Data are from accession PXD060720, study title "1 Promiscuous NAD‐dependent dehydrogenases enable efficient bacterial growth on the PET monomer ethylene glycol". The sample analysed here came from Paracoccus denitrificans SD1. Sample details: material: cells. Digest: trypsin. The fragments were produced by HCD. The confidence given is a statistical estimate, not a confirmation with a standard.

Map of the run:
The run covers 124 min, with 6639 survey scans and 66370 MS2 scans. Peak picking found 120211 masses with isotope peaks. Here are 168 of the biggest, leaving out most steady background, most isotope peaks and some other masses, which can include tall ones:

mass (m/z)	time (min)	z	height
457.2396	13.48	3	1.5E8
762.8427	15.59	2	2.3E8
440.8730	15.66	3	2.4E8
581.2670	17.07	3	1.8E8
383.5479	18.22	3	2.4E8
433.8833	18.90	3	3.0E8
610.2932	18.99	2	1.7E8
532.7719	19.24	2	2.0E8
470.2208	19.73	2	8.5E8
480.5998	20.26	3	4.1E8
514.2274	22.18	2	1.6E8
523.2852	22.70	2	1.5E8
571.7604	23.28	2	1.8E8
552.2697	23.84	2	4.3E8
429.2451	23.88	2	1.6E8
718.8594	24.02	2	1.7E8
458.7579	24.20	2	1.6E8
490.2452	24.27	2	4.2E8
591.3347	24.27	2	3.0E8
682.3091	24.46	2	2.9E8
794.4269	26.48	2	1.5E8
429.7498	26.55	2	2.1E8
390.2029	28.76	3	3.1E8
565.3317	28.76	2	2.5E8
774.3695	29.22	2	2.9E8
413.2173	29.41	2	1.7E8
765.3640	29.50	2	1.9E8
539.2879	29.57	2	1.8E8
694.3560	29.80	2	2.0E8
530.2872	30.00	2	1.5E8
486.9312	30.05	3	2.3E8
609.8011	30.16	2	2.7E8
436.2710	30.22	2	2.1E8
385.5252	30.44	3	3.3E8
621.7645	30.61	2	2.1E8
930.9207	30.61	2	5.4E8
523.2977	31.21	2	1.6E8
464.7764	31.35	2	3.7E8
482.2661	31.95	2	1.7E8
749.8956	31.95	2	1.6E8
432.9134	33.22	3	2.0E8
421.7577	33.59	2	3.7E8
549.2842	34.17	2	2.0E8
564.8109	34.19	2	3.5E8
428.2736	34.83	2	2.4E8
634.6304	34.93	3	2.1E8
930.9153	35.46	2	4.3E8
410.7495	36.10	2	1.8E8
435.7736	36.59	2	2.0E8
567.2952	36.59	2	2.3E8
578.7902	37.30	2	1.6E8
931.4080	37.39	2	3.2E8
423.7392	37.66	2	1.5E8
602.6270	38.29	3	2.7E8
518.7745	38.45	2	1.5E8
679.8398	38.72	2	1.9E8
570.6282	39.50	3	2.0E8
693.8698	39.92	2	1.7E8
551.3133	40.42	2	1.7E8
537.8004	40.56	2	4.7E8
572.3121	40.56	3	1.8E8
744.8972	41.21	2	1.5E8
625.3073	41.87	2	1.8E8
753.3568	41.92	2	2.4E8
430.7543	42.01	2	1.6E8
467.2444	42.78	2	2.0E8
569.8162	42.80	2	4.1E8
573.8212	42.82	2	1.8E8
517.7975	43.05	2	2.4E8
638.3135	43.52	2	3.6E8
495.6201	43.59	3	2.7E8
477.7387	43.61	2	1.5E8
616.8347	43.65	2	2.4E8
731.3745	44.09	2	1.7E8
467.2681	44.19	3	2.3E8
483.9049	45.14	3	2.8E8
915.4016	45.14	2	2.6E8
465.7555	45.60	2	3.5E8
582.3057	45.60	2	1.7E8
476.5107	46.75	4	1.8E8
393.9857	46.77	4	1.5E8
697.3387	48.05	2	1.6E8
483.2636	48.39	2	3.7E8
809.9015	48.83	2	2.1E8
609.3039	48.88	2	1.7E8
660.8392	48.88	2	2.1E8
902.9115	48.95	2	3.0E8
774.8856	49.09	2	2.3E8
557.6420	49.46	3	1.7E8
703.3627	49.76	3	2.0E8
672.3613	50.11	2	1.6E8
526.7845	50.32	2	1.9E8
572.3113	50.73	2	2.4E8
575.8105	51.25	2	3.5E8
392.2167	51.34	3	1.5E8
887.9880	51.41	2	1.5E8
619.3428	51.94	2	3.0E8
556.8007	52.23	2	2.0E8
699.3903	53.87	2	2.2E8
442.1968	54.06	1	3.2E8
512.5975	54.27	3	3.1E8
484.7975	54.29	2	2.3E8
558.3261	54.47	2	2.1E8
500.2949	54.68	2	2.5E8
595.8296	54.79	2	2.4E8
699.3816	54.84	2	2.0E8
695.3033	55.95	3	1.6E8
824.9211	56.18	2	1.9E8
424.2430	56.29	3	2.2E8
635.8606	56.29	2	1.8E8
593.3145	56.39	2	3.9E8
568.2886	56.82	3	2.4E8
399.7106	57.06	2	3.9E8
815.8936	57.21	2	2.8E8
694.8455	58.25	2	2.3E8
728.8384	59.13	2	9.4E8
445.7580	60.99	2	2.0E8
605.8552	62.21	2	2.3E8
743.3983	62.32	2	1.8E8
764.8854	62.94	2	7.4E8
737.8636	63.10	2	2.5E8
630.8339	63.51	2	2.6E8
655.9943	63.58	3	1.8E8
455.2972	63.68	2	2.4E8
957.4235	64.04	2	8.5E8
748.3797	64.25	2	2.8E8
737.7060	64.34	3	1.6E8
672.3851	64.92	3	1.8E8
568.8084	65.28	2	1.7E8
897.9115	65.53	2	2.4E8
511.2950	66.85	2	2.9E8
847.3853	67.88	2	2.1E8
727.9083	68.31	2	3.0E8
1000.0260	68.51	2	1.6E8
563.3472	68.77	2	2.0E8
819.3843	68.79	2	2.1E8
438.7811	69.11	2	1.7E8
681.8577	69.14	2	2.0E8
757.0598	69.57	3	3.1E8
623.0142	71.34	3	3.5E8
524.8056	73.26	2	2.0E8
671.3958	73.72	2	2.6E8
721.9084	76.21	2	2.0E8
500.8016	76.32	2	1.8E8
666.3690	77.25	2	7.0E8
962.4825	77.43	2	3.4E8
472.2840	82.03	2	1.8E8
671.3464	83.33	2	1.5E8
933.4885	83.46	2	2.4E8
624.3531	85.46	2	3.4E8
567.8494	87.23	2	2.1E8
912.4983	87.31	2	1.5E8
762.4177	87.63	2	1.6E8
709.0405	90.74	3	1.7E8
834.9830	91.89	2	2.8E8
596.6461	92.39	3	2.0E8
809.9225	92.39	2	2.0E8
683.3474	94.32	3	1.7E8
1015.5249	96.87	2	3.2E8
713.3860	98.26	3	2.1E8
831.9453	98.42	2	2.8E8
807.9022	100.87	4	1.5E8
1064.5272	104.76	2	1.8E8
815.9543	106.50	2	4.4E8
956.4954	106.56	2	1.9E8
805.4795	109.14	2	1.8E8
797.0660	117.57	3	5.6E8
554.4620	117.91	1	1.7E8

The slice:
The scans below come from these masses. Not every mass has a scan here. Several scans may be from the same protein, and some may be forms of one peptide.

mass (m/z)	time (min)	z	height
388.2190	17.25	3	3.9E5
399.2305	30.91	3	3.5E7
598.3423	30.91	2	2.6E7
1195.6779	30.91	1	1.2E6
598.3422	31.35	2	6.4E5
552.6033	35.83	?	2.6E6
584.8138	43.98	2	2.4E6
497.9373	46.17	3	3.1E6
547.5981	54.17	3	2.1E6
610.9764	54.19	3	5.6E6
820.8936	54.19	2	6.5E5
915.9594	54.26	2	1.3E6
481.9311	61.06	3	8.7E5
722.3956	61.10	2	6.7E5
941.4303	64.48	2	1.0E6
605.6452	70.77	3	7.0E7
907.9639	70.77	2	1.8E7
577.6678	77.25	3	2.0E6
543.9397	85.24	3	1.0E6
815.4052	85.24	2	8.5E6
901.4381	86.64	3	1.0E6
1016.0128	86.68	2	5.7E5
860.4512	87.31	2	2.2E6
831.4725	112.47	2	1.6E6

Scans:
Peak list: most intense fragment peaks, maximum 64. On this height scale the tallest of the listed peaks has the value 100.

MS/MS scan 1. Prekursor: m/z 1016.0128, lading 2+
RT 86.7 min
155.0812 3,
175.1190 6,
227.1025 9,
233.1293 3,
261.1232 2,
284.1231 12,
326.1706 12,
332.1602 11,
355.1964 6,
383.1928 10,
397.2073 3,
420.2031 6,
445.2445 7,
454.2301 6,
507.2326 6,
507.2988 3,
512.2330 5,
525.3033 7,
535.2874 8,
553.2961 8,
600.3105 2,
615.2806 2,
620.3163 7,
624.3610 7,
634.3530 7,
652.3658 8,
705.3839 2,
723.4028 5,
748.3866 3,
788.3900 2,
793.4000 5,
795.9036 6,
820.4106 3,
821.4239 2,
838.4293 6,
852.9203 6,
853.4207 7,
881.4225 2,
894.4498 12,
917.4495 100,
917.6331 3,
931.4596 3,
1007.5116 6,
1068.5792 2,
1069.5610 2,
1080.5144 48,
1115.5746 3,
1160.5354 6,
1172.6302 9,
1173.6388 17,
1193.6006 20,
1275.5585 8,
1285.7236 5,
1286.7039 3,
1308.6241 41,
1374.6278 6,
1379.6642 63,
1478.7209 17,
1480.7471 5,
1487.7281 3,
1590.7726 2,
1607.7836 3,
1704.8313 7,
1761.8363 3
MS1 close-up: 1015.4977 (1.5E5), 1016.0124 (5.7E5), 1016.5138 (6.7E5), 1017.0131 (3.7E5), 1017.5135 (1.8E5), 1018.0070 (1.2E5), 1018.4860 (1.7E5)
Peak assignments: 175.1190 -> y1, 420.2031 -> y4, 507.2326 -> y5, 620.3163 -> y6, 820.4106 -> y8, 917.4495 -> y9, 1080.5144 -> y10, 1193.6006 -> y11, 1308.6241 -> y12, 1379.6642 -> y13, 1478.7209 -> y14, 1607.7836 -> y15, 1704.8313 -> y16, 852.9203 -> y16 2+, 1761.8363 -> y17, 881.4225 -> y17 2+, 553.2961 -> b6, 652.3658 -> b7, 723.4028 -> b8, 838.4293 -> b9, 535.2874 -> b6-H2O, 634.3530 -> b7-H2O, 705.3839 -> b8-H2O, 525.3033 -> a6, 1007.5116 -> precursor-NH3 2+, 155.0812 -> int. GP, 227.1025 -> int. PE, 233.1293 -> int. YP-CO, 261.1232 -> int. YP, 284.1231 -> int. GPE, 326.1706 -> int. PEV, 332.1602 -> int. YPA, 383.1928 -> int. GPEV, 397.2073 -> int. LGPE, 445.2445 -> int. LYPA, 512.2330 -> int. PEVAD, 853.4207 -> y16 2+ M+1
Match: VGLGPEVADLYPAELSGGMR (confidence 0.99)
Source protein: ABC transporter related protein (Pden_3691, A1B8B4)

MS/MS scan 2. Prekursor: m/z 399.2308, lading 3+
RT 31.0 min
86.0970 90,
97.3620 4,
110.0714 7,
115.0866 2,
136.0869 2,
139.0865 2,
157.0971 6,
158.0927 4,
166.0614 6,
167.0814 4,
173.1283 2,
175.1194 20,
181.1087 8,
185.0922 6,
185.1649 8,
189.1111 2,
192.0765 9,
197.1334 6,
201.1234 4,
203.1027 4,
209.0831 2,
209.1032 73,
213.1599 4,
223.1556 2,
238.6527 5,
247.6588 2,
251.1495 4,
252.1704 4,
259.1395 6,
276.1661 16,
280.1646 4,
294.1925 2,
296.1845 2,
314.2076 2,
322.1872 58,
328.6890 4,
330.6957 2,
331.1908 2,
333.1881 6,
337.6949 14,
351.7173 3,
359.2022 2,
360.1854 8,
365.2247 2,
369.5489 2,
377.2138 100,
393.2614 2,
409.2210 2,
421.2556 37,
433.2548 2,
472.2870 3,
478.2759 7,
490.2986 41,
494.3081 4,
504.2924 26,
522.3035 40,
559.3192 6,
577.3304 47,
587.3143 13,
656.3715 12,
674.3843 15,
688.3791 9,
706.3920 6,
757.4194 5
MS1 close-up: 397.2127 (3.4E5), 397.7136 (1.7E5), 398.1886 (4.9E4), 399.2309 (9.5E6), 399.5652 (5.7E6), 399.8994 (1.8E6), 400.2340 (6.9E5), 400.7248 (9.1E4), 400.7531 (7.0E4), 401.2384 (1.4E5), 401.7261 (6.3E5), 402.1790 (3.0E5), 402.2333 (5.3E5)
Peak assignments: 175.1194 -> y1, 276.1661 -> y2, 377.2138 -> y3, 189.1111 -> y3 2+, 490.2986 -> y4, 577.3304 -> y5, 674.3843 -> y6, 337.6949 -> y6 2+, 209.1032 -> b2, 322.1872 -> b3, 421.2556 -> b4, 522.3035 -> b5, 706.3920 -> b7, 158.0927 -> y1-NH3, 259.1395 -> y2-NH3, 359.2022 -> y3-H2O, 360.1854 -> y3-NH3, 472.2870 -> y4-H2O, 559.3192 -> y5-H2O, 280.1646 -> y5-H2O 2+, 656.3715 -> y6-H2O, 328.6890 -> y6-H2O 2+, 757.4194 -> y7-H2O, 504.2924 -> b5-H2O, 688.3791 -> b7-H2O, 181.1087 -> a2, 294.1925 -> a3, 393.2614 -> a4, 494.3081 -> a5, 157.0971 -> int. PS-CO, 167.0814 -> int. PS-H2O, 173.1283 -> int. VT-CO, 185.0922 -> int. PS, 185.1649 -> int. IV-CO, 201.1234 -> int. VT, 203.1027 -> int. TT, 213.1599 -> int. IV, 223.1556 -> int. HI-CO, 251.1495 -> int. HI, 314.2076 -> int. IVT, 86.0970 -> imm L/I, 110.0714 -> imm H
Match: AHIVTPSITTR (confidence 0.99)
Source protein: Malate dehydrogenase (Oxaloacetate-decarboxylating) (NADP(+))., Phosphate acetyltransferase (Pden_2224, A1B472)

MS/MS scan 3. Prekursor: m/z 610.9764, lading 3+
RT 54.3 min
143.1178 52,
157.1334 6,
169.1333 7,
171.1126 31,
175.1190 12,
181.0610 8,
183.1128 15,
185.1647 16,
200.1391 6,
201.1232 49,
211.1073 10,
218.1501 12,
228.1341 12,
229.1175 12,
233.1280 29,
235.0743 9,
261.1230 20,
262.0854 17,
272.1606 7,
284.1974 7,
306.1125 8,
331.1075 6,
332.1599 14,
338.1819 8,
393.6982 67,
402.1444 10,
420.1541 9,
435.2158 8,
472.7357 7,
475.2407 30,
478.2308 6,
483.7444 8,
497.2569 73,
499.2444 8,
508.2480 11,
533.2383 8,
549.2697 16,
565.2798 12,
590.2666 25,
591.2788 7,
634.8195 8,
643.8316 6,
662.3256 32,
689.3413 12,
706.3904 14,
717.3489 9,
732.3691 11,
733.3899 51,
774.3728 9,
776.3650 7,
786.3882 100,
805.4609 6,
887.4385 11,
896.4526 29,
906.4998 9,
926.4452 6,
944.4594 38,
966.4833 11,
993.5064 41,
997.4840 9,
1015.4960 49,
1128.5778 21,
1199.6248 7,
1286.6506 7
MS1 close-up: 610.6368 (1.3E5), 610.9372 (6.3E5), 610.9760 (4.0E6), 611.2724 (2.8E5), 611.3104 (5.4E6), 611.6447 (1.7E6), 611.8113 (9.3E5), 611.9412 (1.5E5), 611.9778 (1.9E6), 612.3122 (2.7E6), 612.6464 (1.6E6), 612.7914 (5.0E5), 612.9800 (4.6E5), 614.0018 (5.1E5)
Peak assignments: 175.1190 -> y1, 338.1819 -> y2, 475.2407 -> y3, 590.2666 -> y4, 689.3413 -> y5, 786.3882 -> y6, 393.6982 -> y6 2+, 887.4385 -> y7, 944.4594 -> y8, 472.7357 -> y8 2+, 1015.4960 -> y9, 508.2480 -> y9 2+, 1128.5778 -> y10, 1199.6248 -> y11, 1286.6506 -> y12, 643.8316 -> y12 2+, 717.3489 -> y13 2+, 774.3728 -> y14 2+, 171.1126 -> b2, 284.1974 -> b3, 435.2158 -> y7-H2O 2+, 926.4452 -> y8-H2O, 997.4840 -> y9-H2O, 499.2444 -> y9-H2O 2+, 634.8195 -> y12-H2O 2+, 143.1178 -> a2, 200.1391 -> int. LN-CO, 228.1341 -> int. LN, 235.0743 -> int. M(ox)S, 262.0854 -> int. NM(ox), 272.1606 -> int. SAI, 306.1125 -> int. M(ox)SA, 420.1541 -> int. NM(ox)SA
Match: GLLNM(ox)SAIAGTPVDHYR (confidence 0.99)
Source protein: Malate dehydrogenase (Oxaloacetate-decarboxylating) (NADP(+))., Phosphate acetyltransferase (Pden_2224, A1B472)

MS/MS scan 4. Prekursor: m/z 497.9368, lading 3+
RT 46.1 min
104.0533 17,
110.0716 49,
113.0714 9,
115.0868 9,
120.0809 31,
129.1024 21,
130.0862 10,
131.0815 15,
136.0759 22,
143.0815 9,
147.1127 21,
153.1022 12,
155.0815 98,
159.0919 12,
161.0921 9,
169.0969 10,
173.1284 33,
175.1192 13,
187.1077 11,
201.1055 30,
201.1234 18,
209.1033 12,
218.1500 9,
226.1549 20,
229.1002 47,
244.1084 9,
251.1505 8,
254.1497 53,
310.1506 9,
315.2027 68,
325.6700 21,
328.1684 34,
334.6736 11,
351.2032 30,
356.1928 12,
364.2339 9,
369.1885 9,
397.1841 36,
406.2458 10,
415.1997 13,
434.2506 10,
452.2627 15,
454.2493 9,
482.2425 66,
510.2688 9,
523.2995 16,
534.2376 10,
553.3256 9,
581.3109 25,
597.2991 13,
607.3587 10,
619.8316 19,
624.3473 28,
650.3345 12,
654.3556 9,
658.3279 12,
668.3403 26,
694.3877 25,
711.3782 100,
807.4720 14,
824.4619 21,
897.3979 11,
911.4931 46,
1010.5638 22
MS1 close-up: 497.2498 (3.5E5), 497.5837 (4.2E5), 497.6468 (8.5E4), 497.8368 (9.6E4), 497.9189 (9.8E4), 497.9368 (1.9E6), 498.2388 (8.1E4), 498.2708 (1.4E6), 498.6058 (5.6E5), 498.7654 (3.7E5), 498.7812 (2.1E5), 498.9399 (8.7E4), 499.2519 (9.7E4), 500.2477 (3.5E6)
Peak assignments: no ion series assigned
Match: not identified

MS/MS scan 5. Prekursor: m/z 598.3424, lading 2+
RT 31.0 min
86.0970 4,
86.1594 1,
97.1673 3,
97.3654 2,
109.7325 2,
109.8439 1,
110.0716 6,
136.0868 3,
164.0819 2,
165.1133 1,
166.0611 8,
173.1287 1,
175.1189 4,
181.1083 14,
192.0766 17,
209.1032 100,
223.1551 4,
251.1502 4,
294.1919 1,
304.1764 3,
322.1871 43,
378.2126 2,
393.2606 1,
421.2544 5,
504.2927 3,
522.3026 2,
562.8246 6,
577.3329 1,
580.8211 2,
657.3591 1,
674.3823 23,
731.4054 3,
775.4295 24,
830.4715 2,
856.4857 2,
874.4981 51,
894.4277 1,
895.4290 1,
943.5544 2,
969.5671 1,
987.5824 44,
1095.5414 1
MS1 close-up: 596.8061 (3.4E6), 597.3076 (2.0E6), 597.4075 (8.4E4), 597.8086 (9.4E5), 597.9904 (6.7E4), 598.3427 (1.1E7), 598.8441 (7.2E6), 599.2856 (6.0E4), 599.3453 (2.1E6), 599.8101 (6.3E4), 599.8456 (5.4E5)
Same neutral mass as scan 2, at another charge and at about the same time. Shared peaks include that scan's b2, b3, b4, b5, y1, y5 and y6.
Peak assignments: 175.1189 -> y1, 577.3329 -> y5, 674.3823 -> y6, 775.4295 -> y7, 874.4981 -> y8, 987.5824 -> y9, 562.8246 -> y10 2+, 209.1032 -> b2, 322.1871 -> b3, 421.2544 -> b4, 522.3026 -> b5, 657.3591 -> y6-NH3, 856.4857 -> y8-H2O, 969.5671 -> y9-H2O, 304.1764 -> b3-H2O, 504.2927 -> b5-H2O, 181.1083 -> a2, 294.1919 -> a3, 393.2606 -> a4, 223.1551 -> int. HI-CO, 251.1502 -> int. HI, 86.0970 -> imm L/I, 110.0716 -> imm H
Match: AHIVTPSITTR (confidence 0.99)
Source protein: Malate dehydrogenase (Oxaloacetate-decarboxylating) (NADP(+))., Phosphate acetyltransferase (Pden_2224, A1B472)

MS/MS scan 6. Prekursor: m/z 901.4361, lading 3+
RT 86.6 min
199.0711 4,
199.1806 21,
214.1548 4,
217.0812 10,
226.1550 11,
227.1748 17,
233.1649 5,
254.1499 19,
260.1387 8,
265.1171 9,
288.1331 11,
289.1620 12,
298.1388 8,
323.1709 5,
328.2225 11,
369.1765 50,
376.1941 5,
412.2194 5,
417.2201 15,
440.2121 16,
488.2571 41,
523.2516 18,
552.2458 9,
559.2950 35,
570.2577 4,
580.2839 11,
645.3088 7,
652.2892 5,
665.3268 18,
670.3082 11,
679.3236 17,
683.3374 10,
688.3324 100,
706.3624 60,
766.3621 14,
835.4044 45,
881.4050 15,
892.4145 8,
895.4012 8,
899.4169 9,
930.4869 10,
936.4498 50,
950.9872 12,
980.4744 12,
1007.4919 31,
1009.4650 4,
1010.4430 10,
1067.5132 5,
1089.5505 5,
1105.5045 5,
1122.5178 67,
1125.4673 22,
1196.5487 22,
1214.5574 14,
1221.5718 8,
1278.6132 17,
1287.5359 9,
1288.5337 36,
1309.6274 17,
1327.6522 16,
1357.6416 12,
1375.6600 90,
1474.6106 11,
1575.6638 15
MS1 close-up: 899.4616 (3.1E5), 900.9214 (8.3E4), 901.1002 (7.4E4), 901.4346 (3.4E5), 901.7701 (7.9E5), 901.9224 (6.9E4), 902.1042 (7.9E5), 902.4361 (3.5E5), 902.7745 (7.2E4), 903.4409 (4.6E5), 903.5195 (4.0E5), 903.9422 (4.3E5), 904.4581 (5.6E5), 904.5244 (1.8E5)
Peak assignments: no ion series assigned
Match: no reliable match

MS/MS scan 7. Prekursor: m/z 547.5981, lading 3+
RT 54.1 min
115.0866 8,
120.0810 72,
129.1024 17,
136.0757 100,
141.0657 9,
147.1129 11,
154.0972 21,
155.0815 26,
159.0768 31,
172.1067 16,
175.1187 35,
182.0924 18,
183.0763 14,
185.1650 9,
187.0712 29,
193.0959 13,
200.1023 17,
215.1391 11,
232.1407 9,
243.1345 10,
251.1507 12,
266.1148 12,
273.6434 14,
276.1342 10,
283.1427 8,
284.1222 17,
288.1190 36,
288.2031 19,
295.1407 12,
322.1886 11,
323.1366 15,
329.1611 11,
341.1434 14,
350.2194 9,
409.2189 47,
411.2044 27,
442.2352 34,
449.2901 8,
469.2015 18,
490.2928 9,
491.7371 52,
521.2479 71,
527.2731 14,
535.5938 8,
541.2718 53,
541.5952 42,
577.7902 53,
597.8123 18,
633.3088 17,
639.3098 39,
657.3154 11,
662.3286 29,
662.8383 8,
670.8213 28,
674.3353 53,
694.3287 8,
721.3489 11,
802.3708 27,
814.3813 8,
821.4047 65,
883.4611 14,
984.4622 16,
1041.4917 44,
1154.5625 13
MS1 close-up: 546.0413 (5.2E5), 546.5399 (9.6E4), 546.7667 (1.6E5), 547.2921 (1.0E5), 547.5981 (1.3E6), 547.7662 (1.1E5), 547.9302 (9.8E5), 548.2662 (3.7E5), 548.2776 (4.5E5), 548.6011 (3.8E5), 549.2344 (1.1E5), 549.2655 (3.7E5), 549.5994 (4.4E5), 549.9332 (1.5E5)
Peak assignments: 175.1187 -> y1, 322.1886 -> y2, 409.2189 -> y3, 273.6434 -> y4 2+, 674.3353 -> y5, 821.4047 -> y6, 411.2044 -> y6 2+, 984.4622 -> y7, 1041.4917 -> y8, 521.2479 -> y8 2+, 1154.5625 -> y9, 577.7902 -> y9 2+, 670.8213 -> y11 2+, 721.3489 -> y12 2+, 200.1023 -> b2, 657.3154 -> b7, 329.1611 -> y5-NH3 2+, 633.3088 -> y10-H2O 2+, 182.0924 -> b2-H2O, 183.0763 -> b2-NH3, 283.1427 -> b3-H2O, 284.1222 -> b3-NH3, 341.1434 -> b4-NH3, 469.2015 -> b5-H2O, 639.3098 -> b7-H2O, 802.3708 -> b8-H2O, 172.1067 -> a2, 541.5952 -> precursor-H2O 3+, 141.0657 -> int. TG-H2O, 159.0768 -> int. TG, 187.0712 -> int. GE, 215.1391 -> int. EL-CO, 243.1345 -> int. EL, 276.1342 -> int. FQ, 288.1190 -> int. TGE, 120.0810 -> imm F, 136.0757 -> imm Y
Match: QATGELGYFQHSFR (confidence 0.99)
Source protein: Formamidopyrimidine-DNA glycosylase (mutM, A1BAN2)

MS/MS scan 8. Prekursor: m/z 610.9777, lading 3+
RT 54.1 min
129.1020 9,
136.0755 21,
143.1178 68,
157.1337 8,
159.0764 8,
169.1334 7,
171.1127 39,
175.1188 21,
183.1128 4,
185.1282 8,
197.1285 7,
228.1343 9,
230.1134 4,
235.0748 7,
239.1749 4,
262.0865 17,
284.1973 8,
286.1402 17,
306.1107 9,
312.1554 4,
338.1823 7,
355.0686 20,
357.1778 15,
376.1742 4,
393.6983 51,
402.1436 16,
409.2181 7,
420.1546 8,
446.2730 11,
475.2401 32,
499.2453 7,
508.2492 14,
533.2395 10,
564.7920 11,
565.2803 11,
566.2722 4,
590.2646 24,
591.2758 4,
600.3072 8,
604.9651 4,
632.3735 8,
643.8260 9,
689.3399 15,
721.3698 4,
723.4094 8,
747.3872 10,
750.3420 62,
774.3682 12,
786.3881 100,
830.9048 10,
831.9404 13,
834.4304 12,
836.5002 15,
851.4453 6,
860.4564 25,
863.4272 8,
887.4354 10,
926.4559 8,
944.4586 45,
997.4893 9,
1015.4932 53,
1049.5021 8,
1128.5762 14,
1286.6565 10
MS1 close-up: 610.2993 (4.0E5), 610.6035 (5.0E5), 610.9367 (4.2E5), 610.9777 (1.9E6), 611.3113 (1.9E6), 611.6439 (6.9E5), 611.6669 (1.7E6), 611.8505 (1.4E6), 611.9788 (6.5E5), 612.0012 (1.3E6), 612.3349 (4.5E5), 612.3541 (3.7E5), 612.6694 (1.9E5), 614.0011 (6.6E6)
Same precursor as scan 3 and at about the same time. Shared peaks include scan 3's y7, y8, y9, y9 2+, y10, y12, y12 2+ and y14 2+.
Peak assignments: 175.1188 -> y1, 338.1823 -> y2, 475.2401 -> y3, 590.2646 -> y4, 689.3399 -> y5, 786.3881 -> y6, 393.6983 -> y6 2+, 887.4354 -> y7, 944.4586 -> y8, 1015.4932 -> y9, 508.2492 -> y9 2+, 1128.5762 -> y10, 564.7920 -> y10 2+, 600.3072 -> y11 2+, 1286.6565 -> y12, 643.8260 -> y12 2+, 774.3682 -> y14 2+, 830.9048 -> y15 2+, 171.1127 -> b2, 284.1973 -> b3, 926.4559 -> y8-H2O, 997.4893 -> y9-H2O, 499.2453 -> y9-H2O 2+, 143.1178 -> a2, 157.1337 -> int. AI-CO, 159.0764 -> int. SA, 169.1334 -> int. PV-CO, 185.1282 -> int. AI, 197.1285 -> int. PV, 228.1343 -> int. LN, 230.1134 -> int. AGT, 235.0748 -> int. M(ox)S, 262.0865 -> int. NM(ox), 306.1107 -> int. M(ox)SA, 312.1554 -> int. PVD, 420.1546 -> int. NM(ox)SA, 136.0755 -> imm Y
Match: GLLNM(ox)SAIAGTPVDHYR (confidence 0.99)
Source protein: Malate dehydrogenase (Oxaloacetate-decarboxylating) (NADP(+))., Phosphate acetyltransferase (Pden_2224, A1B472)
Likely interfering peptide: GLDALPEDSFR/2 at m/z 610.30, with 286.1402 -> b3, 357.1778 -> b4, 409.2181 -> y3, 750.3420 -> y6, 863.4272 -> y7

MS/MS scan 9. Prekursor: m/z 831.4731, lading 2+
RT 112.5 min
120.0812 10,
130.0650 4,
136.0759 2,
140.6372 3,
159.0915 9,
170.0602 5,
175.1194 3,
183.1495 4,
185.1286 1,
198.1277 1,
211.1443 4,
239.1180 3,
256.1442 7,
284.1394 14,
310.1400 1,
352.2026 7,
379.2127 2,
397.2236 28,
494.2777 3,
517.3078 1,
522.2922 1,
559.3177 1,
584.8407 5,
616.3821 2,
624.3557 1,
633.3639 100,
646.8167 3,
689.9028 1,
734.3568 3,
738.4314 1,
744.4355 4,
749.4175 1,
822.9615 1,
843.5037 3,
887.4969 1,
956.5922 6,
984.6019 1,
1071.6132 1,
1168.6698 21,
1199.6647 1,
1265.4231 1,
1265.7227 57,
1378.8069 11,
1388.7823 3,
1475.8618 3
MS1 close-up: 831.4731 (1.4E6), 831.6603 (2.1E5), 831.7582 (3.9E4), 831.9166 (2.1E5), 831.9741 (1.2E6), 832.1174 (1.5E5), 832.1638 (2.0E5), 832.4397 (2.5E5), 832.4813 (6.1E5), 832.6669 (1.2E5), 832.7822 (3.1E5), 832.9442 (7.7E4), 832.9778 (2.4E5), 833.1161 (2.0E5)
Peak assignments: 175.1194 -> y1, 517.3078 -> y5, 616.3821 -> y6, 744.4355 -> y7, 843.5037 -> y8, 956.5922 -> y9, 1071.6132 -> y10, 1168.6698 -> y11, 584.8407 -> y11 2+, 1265.7227 -> y12, 633.3639 -> y12 2+, 1378.8069 -> y13, 689.9028 -> y13 2+, 1475.8618 -> y14, 738.4314 -> y14 2+, 284.1394 -> b2, 397.2236 -> b3, 494.2777 -> b4, 624.3557 -> y12-H2O 2+, 379.2127 -> b3-H2O, 256.1442 -> a2, 822.9615 -> precursor-NH3 2+, 183.1495 -> int. PL-CO, 211.1443 -> int. PL, 310.1400 -> int. PPD, 522.2922 -> int. PPDLV, 159.0915 -> imm W
Match: WPLPPDLVQVLTGAR (confidence 0.99)
Source protein: Formamidopyrimidine-DNA glycosylase (mutM, A1BAN2)

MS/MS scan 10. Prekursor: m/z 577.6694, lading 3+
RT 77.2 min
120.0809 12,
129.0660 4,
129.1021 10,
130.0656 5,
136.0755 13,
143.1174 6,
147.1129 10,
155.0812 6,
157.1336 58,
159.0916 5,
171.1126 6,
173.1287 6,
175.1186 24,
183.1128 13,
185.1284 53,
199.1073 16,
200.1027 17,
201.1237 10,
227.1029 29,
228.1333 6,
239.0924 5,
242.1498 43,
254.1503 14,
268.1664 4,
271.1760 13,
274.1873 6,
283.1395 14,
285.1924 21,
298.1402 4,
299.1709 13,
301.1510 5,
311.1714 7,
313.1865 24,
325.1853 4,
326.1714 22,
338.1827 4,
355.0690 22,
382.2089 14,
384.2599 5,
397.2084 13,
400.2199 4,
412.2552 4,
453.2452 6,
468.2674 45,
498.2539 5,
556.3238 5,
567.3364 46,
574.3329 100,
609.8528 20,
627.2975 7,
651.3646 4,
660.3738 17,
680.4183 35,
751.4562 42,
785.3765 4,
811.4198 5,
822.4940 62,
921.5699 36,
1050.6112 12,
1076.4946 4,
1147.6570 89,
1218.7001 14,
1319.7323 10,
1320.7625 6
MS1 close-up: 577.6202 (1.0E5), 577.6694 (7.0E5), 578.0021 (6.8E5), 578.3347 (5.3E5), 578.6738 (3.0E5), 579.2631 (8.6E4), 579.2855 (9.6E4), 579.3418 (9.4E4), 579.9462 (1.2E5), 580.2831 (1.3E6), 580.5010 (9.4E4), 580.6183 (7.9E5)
Peak assignments: 175.1186 -> y1, 274.1873 -> y2, 468.2674 -> y4, 567.3364 -> y5, 680.4183 -> y6, 751.4562 -> y7, 822.4940 -> y8, 921.5699 -> y9, 1050.6112 -> y10, 1147.6570 -> y11, 574.3329 -> y11 2+, 1218.7001 -> y12, 609.8528 -> y12 2+, 1319.7323 -> y13, 660.3738 -> y13 2+, 185.1284 -> b2, 242.1498 -> b3, 313.1865 -> b4, 412.2552 -> b5, 1320.7625 -> b15, 651.3646 -> y13-H2O 2+, 157.1336 -> a2, 285.1924 -> a4, 384.2599 -> a5, 129.0660 -> int. AG, 143.1174 -> int. AV-CO, 171.1126 -> int. AV, 173.1287 -> int. VT-CO, 183.1128 -> int. VT-H2O, 199.1073 -> int. PE-CO, 200.1027 -> int. AGA, 201.1237 -> int. VT, 227.1029 -> int. PE, 228.1333 -> int. GAV, 298.1402 -> int. APE, 299.1709 -> int. AGAV, 326.1714 -> int. PEV, 397.2084 -> int. APEV
Match: LAGAVTAPEVAALVGHVR (confidence 0.99)
Source protein: Formamidopyrimidine-DNA glycosylase (mutM, A1BAN2)

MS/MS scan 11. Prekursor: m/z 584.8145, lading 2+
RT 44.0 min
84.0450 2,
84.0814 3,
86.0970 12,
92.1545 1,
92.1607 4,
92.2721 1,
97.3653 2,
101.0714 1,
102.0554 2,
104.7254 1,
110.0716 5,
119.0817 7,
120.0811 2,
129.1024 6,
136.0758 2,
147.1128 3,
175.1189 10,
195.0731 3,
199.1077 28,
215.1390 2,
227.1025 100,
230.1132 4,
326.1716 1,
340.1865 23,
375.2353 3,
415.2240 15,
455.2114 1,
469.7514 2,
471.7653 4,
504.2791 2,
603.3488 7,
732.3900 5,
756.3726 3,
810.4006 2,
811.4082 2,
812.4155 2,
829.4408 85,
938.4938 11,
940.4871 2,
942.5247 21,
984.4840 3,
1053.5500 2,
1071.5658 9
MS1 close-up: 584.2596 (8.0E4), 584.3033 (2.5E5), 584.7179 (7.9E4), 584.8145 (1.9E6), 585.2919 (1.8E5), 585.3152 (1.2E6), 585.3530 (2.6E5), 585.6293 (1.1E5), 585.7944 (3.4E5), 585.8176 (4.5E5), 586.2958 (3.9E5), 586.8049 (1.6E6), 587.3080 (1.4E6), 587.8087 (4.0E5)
Peak assignments: 175.1189 -> y1, 375.2353 -> y3, 504.2791 -> y4, 603.3488 -> y5, 732.3900 -> y6, 829.4408 -> y7, 415.2240 -> y7 2+, 942.5247 -> y8, 471.7653 -> y8 2+, 1071.5658 -> y9, 227.1025 -> b2, 340.1865 -> b3, 812.4155 -> y7-NH3, 1053.5500 -> y9-H2O, 199.1077 -> a2, 326.1716 -> int. PEV, 455.2114 -> int. PEVE, 84.0450 -> imm E-H2O, 86.0970 -> imm L/I, 102.0554 -> imm E
Match: PELPEVETVR (confidence 0.99)
Source protein: Formamidopyrimidine-DNA glycosylase (mutM, A1BAN2)

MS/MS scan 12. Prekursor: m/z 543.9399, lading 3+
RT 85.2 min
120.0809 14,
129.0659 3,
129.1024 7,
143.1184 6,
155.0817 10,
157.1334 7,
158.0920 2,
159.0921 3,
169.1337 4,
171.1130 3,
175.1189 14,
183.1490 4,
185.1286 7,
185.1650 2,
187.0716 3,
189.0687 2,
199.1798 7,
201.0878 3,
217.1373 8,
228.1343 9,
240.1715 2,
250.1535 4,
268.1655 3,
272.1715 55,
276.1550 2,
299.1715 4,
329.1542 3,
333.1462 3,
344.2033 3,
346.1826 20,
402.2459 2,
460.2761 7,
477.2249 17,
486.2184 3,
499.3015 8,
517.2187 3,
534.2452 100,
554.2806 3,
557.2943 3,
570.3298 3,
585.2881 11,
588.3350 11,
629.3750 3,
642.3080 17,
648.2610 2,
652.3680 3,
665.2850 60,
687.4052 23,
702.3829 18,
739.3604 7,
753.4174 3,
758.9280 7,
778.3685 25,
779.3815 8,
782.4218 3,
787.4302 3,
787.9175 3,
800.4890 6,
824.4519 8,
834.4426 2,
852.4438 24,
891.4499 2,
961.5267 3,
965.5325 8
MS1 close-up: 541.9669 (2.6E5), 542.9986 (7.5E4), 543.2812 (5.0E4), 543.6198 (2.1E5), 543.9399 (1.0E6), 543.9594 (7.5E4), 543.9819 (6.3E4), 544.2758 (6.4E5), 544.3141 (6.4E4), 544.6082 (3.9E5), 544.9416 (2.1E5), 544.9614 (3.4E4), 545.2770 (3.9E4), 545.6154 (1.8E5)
Peak assignments: 175.1189 -> y1, 346.1826 -> y3, 477.2249 -> y4, 534.2452 -> y5, 665.2850 -> y6, 333.1462 -> y6 2+, 778.3685 -> y7, 891.4499 -> y8, 187.0716 -> b2, 486.2184 -> b5, 585.2881 -> b6, 642.3080 -> b7, 739.3604 -> b8, 852.4438 -> b9, 965.5325 -> b10, 158.0920 -> y1-NH3, 329.1542 -> y3-NH3, 517.2187 -> y5-NH3, 648.2610 -> y6-NH3, 834.4426 -> b9-H2O, 557.2943 -> a6, 824.4519 -> a9, 143.1184 -> int. GL-CO, 155.0817 -> int. GP, 171.1130 -> int. GL, 189.0687 -> int. MG, 268.1655 -> int. GPI
Match: AN(deam)GLEVGPILMGMGNR (confidence 0.98)
Source protein: Malate dehydrogenase (Oxaloacetate-decarboxylating) (NADP(+))., Phosphate acetyltransferase (Pden_2224, A1B472)

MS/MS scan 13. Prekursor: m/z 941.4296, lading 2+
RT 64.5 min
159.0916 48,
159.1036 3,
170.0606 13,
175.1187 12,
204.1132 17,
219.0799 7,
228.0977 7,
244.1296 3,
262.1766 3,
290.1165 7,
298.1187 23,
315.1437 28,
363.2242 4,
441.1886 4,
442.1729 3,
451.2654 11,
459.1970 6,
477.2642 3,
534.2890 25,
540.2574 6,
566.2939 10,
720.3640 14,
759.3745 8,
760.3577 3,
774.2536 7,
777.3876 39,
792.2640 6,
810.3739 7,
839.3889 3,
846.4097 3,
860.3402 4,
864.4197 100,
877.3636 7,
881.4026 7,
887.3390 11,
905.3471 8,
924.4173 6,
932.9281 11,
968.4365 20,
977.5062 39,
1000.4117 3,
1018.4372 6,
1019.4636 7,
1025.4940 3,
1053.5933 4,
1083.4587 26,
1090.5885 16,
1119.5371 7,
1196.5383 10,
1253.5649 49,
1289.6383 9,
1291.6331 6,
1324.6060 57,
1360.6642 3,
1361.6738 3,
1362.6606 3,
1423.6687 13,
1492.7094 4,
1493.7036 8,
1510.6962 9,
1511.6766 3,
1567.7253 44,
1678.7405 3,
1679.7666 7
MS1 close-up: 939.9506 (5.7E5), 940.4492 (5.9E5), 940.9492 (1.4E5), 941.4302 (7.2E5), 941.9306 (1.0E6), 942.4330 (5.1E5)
Peak assignments: 175.1187 -> y1, 451.2654 -> y3, 566.2939 -> y4, 810.3739 -> y6, 881.4026 -> y7, 968.4365 -> y8, 1083.4587 -> y9, 1196.5383 -> y10, 1253.5649 -> y11, 1324.6060 -> y12, 1423.6687 -> y13, 1510.6962 -> y14, 1567.7253 -> y15, 315.1437 -> b2, 459.1970 -> b4, 1492.7094 -> y14-H2O, 1493.7036 -> y14-NH3, 1678.7405 -> y16-NH3, 839.3889 -> y16-H2O 2+, 298.1187 -> b2-NH3, 441.1886 -> b4-H2O, 442.1729 -> b4-NH3, 540.2574 -> b5-H2O, 932.9281 -> precursor-NH3 2+, 244.1296 -> int. GSV, 159.0916 -> imm W
Match: WQGSVAGLDSAEDDYLR (confidence 0.99)
Source protein: ABC transporter related protein (Pden_3691, A1B8B4)

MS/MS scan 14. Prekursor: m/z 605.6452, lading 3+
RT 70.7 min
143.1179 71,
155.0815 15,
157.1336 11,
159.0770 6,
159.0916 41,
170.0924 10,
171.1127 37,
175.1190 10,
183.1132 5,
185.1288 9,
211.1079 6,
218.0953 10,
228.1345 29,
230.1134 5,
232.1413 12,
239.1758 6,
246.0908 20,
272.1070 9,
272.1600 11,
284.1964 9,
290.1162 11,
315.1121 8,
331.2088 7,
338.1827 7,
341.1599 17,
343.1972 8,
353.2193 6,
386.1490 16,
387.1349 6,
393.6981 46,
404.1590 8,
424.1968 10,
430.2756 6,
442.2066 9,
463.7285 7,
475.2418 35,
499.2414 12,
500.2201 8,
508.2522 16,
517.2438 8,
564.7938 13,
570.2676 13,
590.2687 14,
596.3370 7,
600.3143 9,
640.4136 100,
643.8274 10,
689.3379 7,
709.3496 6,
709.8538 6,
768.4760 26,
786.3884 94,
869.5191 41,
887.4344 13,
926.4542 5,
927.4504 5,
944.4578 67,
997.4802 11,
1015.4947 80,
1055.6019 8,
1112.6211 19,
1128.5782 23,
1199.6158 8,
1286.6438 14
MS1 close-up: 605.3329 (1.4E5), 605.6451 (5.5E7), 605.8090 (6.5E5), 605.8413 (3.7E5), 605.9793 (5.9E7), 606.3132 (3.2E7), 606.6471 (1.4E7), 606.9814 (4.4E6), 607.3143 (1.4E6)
Against scan 3, this peptide measures about 15.99 Da lighter. Shared peaks include scan 3's y7, y8, y9, y9 2+, y10, y11, y12 and y12 2+. Shifted by that mass, divided by the ion's charge: that scan's y13 2+ to 709.3496.
Peak assignments: 175.1190 -> y1, 338.1827 -> y2, 475.2418 -> y3, 590.2687 -> y4, 689.3379 -> y5, 786.3884 -> y6, 393.6981 -> y6 2+, 887.4344 -> y7, 944.4578 -> y8, 1015.4947 -> y9, 508.2522 -> y9 2+, 1128.5782 -> y10, 564.7938 -> y10 2+, 1199.6158 -> y11, 600.3143 -> y11 2+, 1286.6438 -> y12, 643.8274 -> y12 2+, 709.3496 -> y13 2+, 171.1127 -> b2, 284.1964 -> b3, 926.4542 -> y8-H2O, 463.7285 -> y8-H2O 2+, 997.4802 -> y9-H2O, 499.2414 -> y9-H2O 2+, 143.1179 -> a2, 157.1336 -> int. AI-CO, 159.0770 -> int. SA, 185.1288 -> int. AI, 218.0953 -> int. NM-CO, 228.1345 -> int. LN, 230.1134 -> int. AGT, 246.0908 -> int. NM, 272.1070 -> int. MSA-H2O, 272.1600 -> int. SAI, 290.1162 -> int. MSA, 343.1972 -> int. SAIA, 404.1590 -> int. NMSA, 709.8538 -> y13 2+ M+1, 927.4504 -> y8-H2O M+1
Match: GLLNMSAIAGTPVDHYR (confidence 0.99)
Source protein: Malate dehydrogenase (Oxaloacetate-decarboxylating) (NADP(+))., Phosphate acetyltransferase (Pden_2224, A1B472)

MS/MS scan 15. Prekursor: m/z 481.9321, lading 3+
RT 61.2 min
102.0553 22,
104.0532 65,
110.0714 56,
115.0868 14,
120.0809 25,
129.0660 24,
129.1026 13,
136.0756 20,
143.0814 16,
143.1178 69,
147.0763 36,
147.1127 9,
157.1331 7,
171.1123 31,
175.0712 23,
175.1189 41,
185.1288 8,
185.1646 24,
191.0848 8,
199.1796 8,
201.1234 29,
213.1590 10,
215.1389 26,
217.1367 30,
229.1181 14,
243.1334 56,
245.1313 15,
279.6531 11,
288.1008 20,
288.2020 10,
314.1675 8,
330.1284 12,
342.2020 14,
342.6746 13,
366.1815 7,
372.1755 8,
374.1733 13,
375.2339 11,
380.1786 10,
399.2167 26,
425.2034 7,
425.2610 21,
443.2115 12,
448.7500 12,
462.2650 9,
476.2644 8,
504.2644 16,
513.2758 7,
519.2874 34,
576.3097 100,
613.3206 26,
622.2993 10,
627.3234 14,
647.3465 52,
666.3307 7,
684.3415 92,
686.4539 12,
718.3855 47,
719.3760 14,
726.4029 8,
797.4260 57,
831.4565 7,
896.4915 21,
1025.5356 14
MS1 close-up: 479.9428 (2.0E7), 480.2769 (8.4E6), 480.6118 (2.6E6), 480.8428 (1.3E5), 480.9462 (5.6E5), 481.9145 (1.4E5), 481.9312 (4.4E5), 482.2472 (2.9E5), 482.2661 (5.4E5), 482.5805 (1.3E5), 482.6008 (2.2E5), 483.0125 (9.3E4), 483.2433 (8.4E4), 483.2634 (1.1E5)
Peak assignments: 175.1189 -> y1, 288.2020 -> y2, 375.2339 -> y3, 462.2650 -> y4, 519.2874 -> y5, 576.3097 -> y6, 647.3465 -> y7, 718.3855 -> y8, 831.4565 -> y9, 171.1123 -> b2, 613.3206 -> b6, 726.4029 -> b7, 279.6531 -> y6-H2O 2+, 143.1178 -> a2, 314.1675 -> int. EAI, 330.1284 -> int. EEA, 342.2020 -> int. VLE, 372.1755 -> int. LEE, 443.2115 -> int. LEEA, 102.0553 -> imm E
Match: AVLEEAIAAGGSSLR (confidence 0.99)
Source protein: Formamidopyrimidine-DNA glycosylase (mutM, A1BAN2)

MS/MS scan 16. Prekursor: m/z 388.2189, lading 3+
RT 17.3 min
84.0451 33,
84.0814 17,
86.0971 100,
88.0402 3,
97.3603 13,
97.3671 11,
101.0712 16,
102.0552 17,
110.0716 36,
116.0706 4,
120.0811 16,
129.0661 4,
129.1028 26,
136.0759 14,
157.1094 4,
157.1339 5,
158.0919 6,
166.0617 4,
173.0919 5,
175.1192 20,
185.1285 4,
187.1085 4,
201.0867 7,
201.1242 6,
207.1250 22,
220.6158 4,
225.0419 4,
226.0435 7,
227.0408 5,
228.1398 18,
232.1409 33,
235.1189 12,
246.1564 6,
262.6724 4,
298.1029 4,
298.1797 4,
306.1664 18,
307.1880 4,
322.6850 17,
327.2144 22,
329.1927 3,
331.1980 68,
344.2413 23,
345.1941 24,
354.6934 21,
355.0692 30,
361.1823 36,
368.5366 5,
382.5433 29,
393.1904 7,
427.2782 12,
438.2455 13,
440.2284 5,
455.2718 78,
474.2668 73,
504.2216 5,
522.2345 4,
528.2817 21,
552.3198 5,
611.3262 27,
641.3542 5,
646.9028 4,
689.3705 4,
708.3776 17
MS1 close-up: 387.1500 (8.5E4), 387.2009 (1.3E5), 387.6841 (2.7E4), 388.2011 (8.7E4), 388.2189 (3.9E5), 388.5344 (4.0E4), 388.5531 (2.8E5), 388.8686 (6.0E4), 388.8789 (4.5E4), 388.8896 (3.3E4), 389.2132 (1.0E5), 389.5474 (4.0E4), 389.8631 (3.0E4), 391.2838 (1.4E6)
Peak assignments: 175.1192 -> y1, 232.1409 -> y2, 361.1823 -> y3, 474.2668 -> y4, 611.3262 -> y5, 306.1664 -> y5 2+, 708.3776 -> y6, 354.6934 -> y6 2+, 327.2144 -> b3, 455.2718 -> b4, 228.1398 -> b4 2+, 552.3198 -> b5, 345.1941 -> b6 2+, 157.1094 -> y1-H2O, 158.0919 -> y1-NH3, 438.2455 -> b4-NH3, 427.2782 -> a4, 382.5433 -> precursor-NH3 3+, 207.1250 -> int. PH-CO, 235.1189 -> int. PH, 84.0451 -> imm E-H2O, 86.0971 -> imm L/I, 101.0712 -> imm Q, 102.0552 -> imm E, 110.0716 -> imm H
Match: RGLQPHLEGR (confidence 0.99)
Source protein: Formamidopyrimidine-DNA glycosylase (mutM, A1BAN2)

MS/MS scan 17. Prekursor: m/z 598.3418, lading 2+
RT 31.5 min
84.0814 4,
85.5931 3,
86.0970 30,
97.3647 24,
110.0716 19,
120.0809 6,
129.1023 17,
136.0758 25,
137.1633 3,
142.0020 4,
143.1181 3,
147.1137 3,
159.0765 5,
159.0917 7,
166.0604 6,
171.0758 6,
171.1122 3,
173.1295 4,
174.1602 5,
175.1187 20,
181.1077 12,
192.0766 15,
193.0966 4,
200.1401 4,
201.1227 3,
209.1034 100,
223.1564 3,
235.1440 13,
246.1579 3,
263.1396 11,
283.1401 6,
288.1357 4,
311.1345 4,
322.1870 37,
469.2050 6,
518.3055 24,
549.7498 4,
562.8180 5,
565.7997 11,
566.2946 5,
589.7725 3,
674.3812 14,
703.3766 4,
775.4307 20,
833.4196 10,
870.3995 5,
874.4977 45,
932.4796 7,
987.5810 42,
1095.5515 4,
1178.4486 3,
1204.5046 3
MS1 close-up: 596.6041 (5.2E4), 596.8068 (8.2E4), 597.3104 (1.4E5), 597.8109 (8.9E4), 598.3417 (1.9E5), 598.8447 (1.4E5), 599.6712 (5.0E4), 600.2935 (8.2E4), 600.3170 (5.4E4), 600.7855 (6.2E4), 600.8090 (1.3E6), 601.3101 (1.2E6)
Same precursor as scan 5. The peaks in common include scan 5's b2, b3, y1, y6, y7, y8, y9 and y10 2+.
Peak assignments: 175.1187 -> y1, 674.3812 -> y6, 775.4307 -> y7, 874.4977 -> y8, 987.5810 -> y9, 562.8180 -> y10 2+, 209.1034 -> b2, 322.1870 -> b3, 181.1077 -> a2, 173.1295 -> int. VT-CO, 201.1227 -> int. VT, 86.0970 -> imm L/I, 110.0716 -> imm H
Match: AHIVTPSITTR (confidence 0.99)
Source protein: Malate dehydrogenase (Oxaloacetate-decarboxylating) (NADP(+))., Phosphate acetyltransferase (Pden_2224, A1B472)

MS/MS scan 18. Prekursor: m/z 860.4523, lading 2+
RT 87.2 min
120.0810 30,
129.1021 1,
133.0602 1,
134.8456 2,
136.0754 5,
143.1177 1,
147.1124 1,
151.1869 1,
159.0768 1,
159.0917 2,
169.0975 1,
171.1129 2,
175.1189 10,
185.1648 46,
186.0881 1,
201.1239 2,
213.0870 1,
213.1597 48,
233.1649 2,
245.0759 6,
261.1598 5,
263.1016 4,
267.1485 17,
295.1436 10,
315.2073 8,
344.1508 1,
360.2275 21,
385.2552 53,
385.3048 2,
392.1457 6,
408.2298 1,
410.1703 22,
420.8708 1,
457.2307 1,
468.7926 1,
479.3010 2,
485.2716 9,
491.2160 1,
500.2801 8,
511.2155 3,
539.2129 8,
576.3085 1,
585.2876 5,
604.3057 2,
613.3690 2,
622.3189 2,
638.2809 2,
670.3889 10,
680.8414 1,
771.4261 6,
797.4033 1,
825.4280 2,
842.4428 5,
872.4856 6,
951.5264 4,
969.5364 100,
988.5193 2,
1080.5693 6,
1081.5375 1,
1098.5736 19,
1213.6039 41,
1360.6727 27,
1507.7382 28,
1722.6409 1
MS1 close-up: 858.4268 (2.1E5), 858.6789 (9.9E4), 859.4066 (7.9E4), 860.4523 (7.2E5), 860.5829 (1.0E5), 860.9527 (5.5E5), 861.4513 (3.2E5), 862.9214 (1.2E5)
Peak assignments: 175.1189 -> y1, 385.2552 -> y3, 500.2801 -> y4, 613.3690 -> y5, 670.3889 -> y6, 771.4261 -> y7, 872.4856 -> y8, 969.5364 -> y9, 485.2716 -> y9 2+, 1098.5736 -> y10, 1213.6039 -> y11, 1360.6727 -> y12, 680.8414 -> y12 2+, 1507.7382 -> y13, 213.1597 -> b2, 360.2275 -> b3, 622.3189 -> b5, 951.5264 -> y9-H2O, 1080.5693 -> y10-H2O, 604.3057 -> b5-H2O, 185.1648 -> a2, 143.1177 -> int. GL-CO, 159.0768 -> int. TG, 171.1129 -> int. GL, 213.0870 -> int. DP, 233.1649 -> int. IF-CO, 245.0759 -> int. DE, 261.1598 -> int. IF, 263.1016 -> int. FD, 267.1485 -> int. FF-CO, 295.1436 -> int. FF, 392.1457 -> int. FDE, 408.2298 -> int. IFF, 410.1703 -> int. FFD, 539.2129 -> int. FFDE, 585.2876 -> int. PTTGLD, 120.0810 -> imm F
Match: VIFFDEPTTGLDPIR (confidence 0.99)
Source protein: ABC transporter related protein (Pden_3691, A1B8B4)

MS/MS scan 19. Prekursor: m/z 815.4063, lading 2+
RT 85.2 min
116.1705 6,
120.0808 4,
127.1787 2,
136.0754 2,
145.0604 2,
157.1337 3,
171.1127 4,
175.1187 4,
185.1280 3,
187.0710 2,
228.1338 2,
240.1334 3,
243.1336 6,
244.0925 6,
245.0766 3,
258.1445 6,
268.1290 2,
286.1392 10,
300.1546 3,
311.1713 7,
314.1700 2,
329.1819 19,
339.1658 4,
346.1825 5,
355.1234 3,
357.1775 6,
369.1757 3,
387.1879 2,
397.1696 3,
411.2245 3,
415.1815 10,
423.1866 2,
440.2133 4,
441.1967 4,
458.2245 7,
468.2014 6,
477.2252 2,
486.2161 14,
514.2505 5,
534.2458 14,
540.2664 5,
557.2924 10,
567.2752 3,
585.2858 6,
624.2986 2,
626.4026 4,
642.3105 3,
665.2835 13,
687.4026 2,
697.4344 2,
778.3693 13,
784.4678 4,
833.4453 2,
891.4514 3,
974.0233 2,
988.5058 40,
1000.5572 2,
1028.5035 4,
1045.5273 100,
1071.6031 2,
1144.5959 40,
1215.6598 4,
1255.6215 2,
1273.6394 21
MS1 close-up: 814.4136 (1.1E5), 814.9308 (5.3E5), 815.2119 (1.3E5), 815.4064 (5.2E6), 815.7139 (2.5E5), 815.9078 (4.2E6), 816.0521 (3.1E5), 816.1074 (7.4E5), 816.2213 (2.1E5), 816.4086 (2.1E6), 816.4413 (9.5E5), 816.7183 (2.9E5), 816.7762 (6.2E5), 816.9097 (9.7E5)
Same neutral mass as scan 12, at another charge and at about the same time. The peaks in common include scan 12's b7, y1, y3, y4, y5, y6, y7 and y8.
Peak assignments: 175.1187 -> y1, 346.1825 -> y3, 477.2252 -> y4, 534.2458 -> y5, 665.2835 -> y6, 778.3693 -> y7, 891.4514 -> y8, 988.5058 -> y9, 1045.5273 -> y10, 1144.5959 -> y11, 1273.6394 -> y12, 187.0710 -> b2, 244.0925 -> b3, 357.1775 -> b4, 486.2161 -> b5, 585.2858 -> b6, 642.3105 -> b7, 1028.5035 -> y10-NH3, 1255.6215 -> y12-H2O, 339.1658 -> b4-H2O, 567.2752 -> b6-H2O, 624.2986 -> b7-H2O, 329.1819 -> a4, 458.2245 -> a5, 557.2924 -> a6, 171.1127 -> int. GL, 243.1336 -> int. LE, 286.1392 -> int. N(deam)GL, 300.1546 -> int. GLE, 415.1815 -> int. N(deam)GLE
Match: AN(deam)GLEVGPILMGMGNR (confidence 0.98)
Source protein: Malate dehydrogenase (Oxaloacetate-decarboxylating) (NADP(+))., Phosphate acetyltransferase (Pden_2224, A1B472)

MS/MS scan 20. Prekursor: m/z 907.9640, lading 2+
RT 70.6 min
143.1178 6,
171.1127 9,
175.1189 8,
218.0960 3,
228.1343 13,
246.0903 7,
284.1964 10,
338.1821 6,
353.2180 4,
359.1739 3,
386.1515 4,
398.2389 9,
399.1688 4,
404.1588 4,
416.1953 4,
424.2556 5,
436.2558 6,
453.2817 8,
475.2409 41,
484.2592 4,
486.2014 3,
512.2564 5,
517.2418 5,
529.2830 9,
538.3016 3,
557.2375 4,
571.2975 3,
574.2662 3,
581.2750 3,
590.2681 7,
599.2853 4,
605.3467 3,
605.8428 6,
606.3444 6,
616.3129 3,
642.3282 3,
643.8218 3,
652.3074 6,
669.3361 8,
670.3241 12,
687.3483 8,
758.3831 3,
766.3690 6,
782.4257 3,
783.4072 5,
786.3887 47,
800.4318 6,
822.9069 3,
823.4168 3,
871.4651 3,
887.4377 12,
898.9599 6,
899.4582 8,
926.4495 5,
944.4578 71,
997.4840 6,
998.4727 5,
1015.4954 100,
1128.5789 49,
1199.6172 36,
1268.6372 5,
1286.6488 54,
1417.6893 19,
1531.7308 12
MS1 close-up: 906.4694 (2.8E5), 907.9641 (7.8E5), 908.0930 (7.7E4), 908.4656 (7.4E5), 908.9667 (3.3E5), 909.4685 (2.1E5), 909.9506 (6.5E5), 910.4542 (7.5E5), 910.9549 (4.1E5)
The same neutral mass as scan 14, in a different charge state and at about the same time. Shared peaks include that scan's y6, y7, y8, y9, y10, y11, y12 and y12 2+.
Peak assignments: 175.1189 -> y1, 338.1821 -> y2, 475.2409 -> y3, 590.2681 -> y4, 786.3887 -> y6, 887.4377 -> y7, 944.4578 -> y8, 1015.4954 -> y9, 1128.5789 -> y10, 1199.6172 -> y11, 1286.6488 -> y12, 643.8218 -> y12 2+, 1417.6893 -> y13, 1531.7308 -> y14, 766.3690 -> y14 2+, 822.9069 -> y15 2+, 171.1127 -> b2, 284.1964 -> b3, 398.2389 -> b4, 529.2830 -> b5, 616.3129 -> b6, 687.3483 -> b7, 800.4318 -> b8, 871.4651 -> b9, 926.4495 -> y8-H2O, 997.4840 -> y9-H2O, 998.4727 -> y9-NH3, 1268.6372 -> y12-H2O, 512.2564 -> b5-NH3, 599.2853 -> b6-NH3, 669.3361 -> b7-H2O, 670.3241 -> b7-NH3, 782.4257 -> b8-H2O, 783.4072 -> b8-NH3, 143.1178 -> a2, 898.9599 -> precursor-H2O 2+, 899.4582 -> precursor-NH3 2+, 218.0960 -> int. NM-CO, 228.1343 -> int. LN, 246.0903 -> int. NM, 359.1739 -> int. LNM, 404.1588 -> int. NMSA
Match: GLLNMSAIAGTPVDHYR (confidence 0.99)
Source protein: Malate dehydrogenase (Oxaloacetate-decarboxylating) (NADP(+))., Phosphate acetyltransferase (Pden_2224, A1B472)

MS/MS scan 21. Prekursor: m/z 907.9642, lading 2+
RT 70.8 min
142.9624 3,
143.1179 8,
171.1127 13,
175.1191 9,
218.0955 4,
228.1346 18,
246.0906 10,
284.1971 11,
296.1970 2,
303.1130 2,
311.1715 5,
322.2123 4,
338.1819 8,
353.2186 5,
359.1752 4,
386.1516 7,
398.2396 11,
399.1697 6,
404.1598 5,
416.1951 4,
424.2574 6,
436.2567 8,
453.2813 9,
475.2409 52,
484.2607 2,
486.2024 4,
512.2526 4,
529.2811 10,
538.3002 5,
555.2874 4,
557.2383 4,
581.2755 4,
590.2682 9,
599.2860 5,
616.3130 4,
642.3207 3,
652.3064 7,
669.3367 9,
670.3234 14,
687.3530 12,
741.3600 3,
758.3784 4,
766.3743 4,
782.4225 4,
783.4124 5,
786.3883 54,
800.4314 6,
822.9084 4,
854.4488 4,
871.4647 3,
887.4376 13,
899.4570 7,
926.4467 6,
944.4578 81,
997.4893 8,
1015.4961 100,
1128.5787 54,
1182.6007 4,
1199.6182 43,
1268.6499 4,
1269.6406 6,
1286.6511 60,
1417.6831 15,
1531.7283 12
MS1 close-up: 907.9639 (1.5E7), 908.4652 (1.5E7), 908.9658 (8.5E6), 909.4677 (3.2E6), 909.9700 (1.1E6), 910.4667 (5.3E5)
Same neutral mass as scan 14, in a different charge state and at about the same time. Shared peaks include that scan's y4, y6, y7, y8, y9, y10, y11 and y12.
Peak assignments: 175.1191 -> y1, 338.1819 -> y2, 475.2409 -> y3, 590.2682 -> y4, 786.3883 -> y6, 887.4376 -> y7, 944.4578 -> y8, 1015.4961 -> y9, 1128.5787 -> y10, 1199.6182 -> y11, 1286.6511 -> y12, 1417.6831 -> y13, 1531.7283 -> y14, 766.3743 -> y14 2+, 822.9084 -> y15 2+, 171.1127 -> b2, 284.1971 -> b3, 398.2396 -> b4, 529.2811 -> b5, 616.3130 -> b6, 687.3530 -> b7, 800.4314 -> b8, 871.4647 -> b9, 926.4467 -> y8-H2O, 997.4893 -> y9-H2O, 512.2526 -> b5-NH3, 599.2860 -> b6-NH3, 669.3367 -> b7-H2O, 670.3234 -> b7-NH3, 782.4225 -> b8-H2O, 783.4124 -> b8-NH3, 854.4488 -> b9-NH3, 143.1179 -> a2, 899.4570 -> precursor-NH3 2+, 218.0955 -> int. NM-CO, 228.1346 -> int. LN, 246.0906 -> int. NM, 359.1752 -> int. LNM, 404.1598 -> int. NMSA
Match: GLLNMSAIAGTPVDHYR (confidence 0.99)
Source protein: Malate dehydrogenase (Oxaloacetate-decarboxylating) (NADP(+))., Phosphate acetyltransferase (Pden_2224, A1B472)

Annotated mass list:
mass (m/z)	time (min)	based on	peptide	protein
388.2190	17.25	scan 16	RGLQPHLEGR	mutM
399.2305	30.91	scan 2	AHIVTPSITTR	Malate dehydrogenase (Oxaloacetate-decarboxylating) (NADP(+))., Phosphate acetyltransferase (A1B472)
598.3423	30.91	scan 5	AHIVTPSITTR	Malate dehydrogenase (Oxaloacetate-decarboxylating) (NADP(+))., Phosphate acetyltransferase (A1B472)
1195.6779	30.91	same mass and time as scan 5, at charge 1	AHIVTPSITTR	Malate dehydrogenase (Oxaloacetate-decarboxylating) (NADP(+))., Phosphate acetyltransferase (A1B472)
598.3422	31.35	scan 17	AHIVTPSITTR	Malate dehydrogenase (Oxaloacetate-decarboxylating) (NADP(+))., Phosphate acetyltransferase (A1B472)
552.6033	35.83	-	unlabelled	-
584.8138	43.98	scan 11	PELPEVETVR	mutM
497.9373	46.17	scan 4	unlabelled	-
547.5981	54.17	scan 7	QATGELGYFQHSFR	mutM
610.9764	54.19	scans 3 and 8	GLLNM(ox)SAIAGTPVDHYR	Malate dehydrogenase (Oxaloacetate-decarboxylating) (NADP(+))., Phosphate acetyltransferase (A1B472)
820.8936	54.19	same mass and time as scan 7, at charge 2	QATGELGYFQHSFR	mutM
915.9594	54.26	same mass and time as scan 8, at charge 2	GLLNM(ox)SAIAGTPVDHYR	Malate dehydrogenase (Oxaloacetate-decarboxylating) (NADP(+))., Phosphate acetyltransferase (A1B472)
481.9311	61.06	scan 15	AVLEEAIAAGGSSLR	mutM
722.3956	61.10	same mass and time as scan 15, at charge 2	AVLEEAIAAGGSSLR	mutM
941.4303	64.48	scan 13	WQGSVAGLDSAEDDYLR	ABC transporter related protein (A1B8B4)
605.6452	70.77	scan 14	GLLNMSAIAGTPVDHYR	Malate dehydrogenase (Oxaloacetate-decarboxylating) (NADP(+))., Phosphate acetyltransferase (A1B472)
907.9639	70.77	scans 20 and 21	GLLNMSAIAGTPVDHYR	Malate dehydrogenase (Oxaloacetate-decarboxylating) (NADP(+))., Phosphate acetyltransferase (A1B472)
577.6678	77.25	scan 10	LAGAVTAPEVAALVGHVR	mutM
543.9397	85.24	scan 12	AN(deam)GLEVGPILMGMGNR	Malate dehydrogenase (Oxaloacetate-decarboxylating) (NADP(+))., Phosphate acetyltransferase (A1B472)
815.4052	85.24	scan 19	AN(deam)GLEVGPILMGMGNR	Malate dehydrogenase (Oxaloacetate-decarboxylating) (NADP(+))., Phosphate acetyltransferase (A1B472)
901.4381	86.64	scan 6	unlabelled	-
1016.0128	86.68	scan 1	VGLGPEVADLYPAELSGGMR	ABC transporter related protein (A1B8B4)
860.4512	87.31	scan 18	VIFFDEPTTGLDPIR	ABC transporter related protein (A1B8B4)
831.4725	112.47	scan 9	WPLPPDLVQVLTGAR	mutM

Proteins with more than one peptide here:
- Scans 1, 13 and 18: 3 peptides of ABC transporter related protein (Pden_3691, A1B8B4). These scans cover residues 119-138, 153-167 and 213-229 of its 245 residues.
- Scans 2, 3, 5, 8, 12, 14, 17, 19, 20 and 21: 3 peptides of Malate dehydrogenase (Oxaloacetate-decarboxylating) (NADP(+))., Phosphate acetyltransferase (Pden_2224, A1B472). These scans cover residues 716-759 of its 759 residues.
- Scans 7, 9, 10, 11, 15 and 16: 6 peptides of Formamidopyrimidine-DNA glycosylase (mutM, A1BAN2). These scans cover residues 2-21, 35-49, 196-228 and 232-245 of its 281 residues.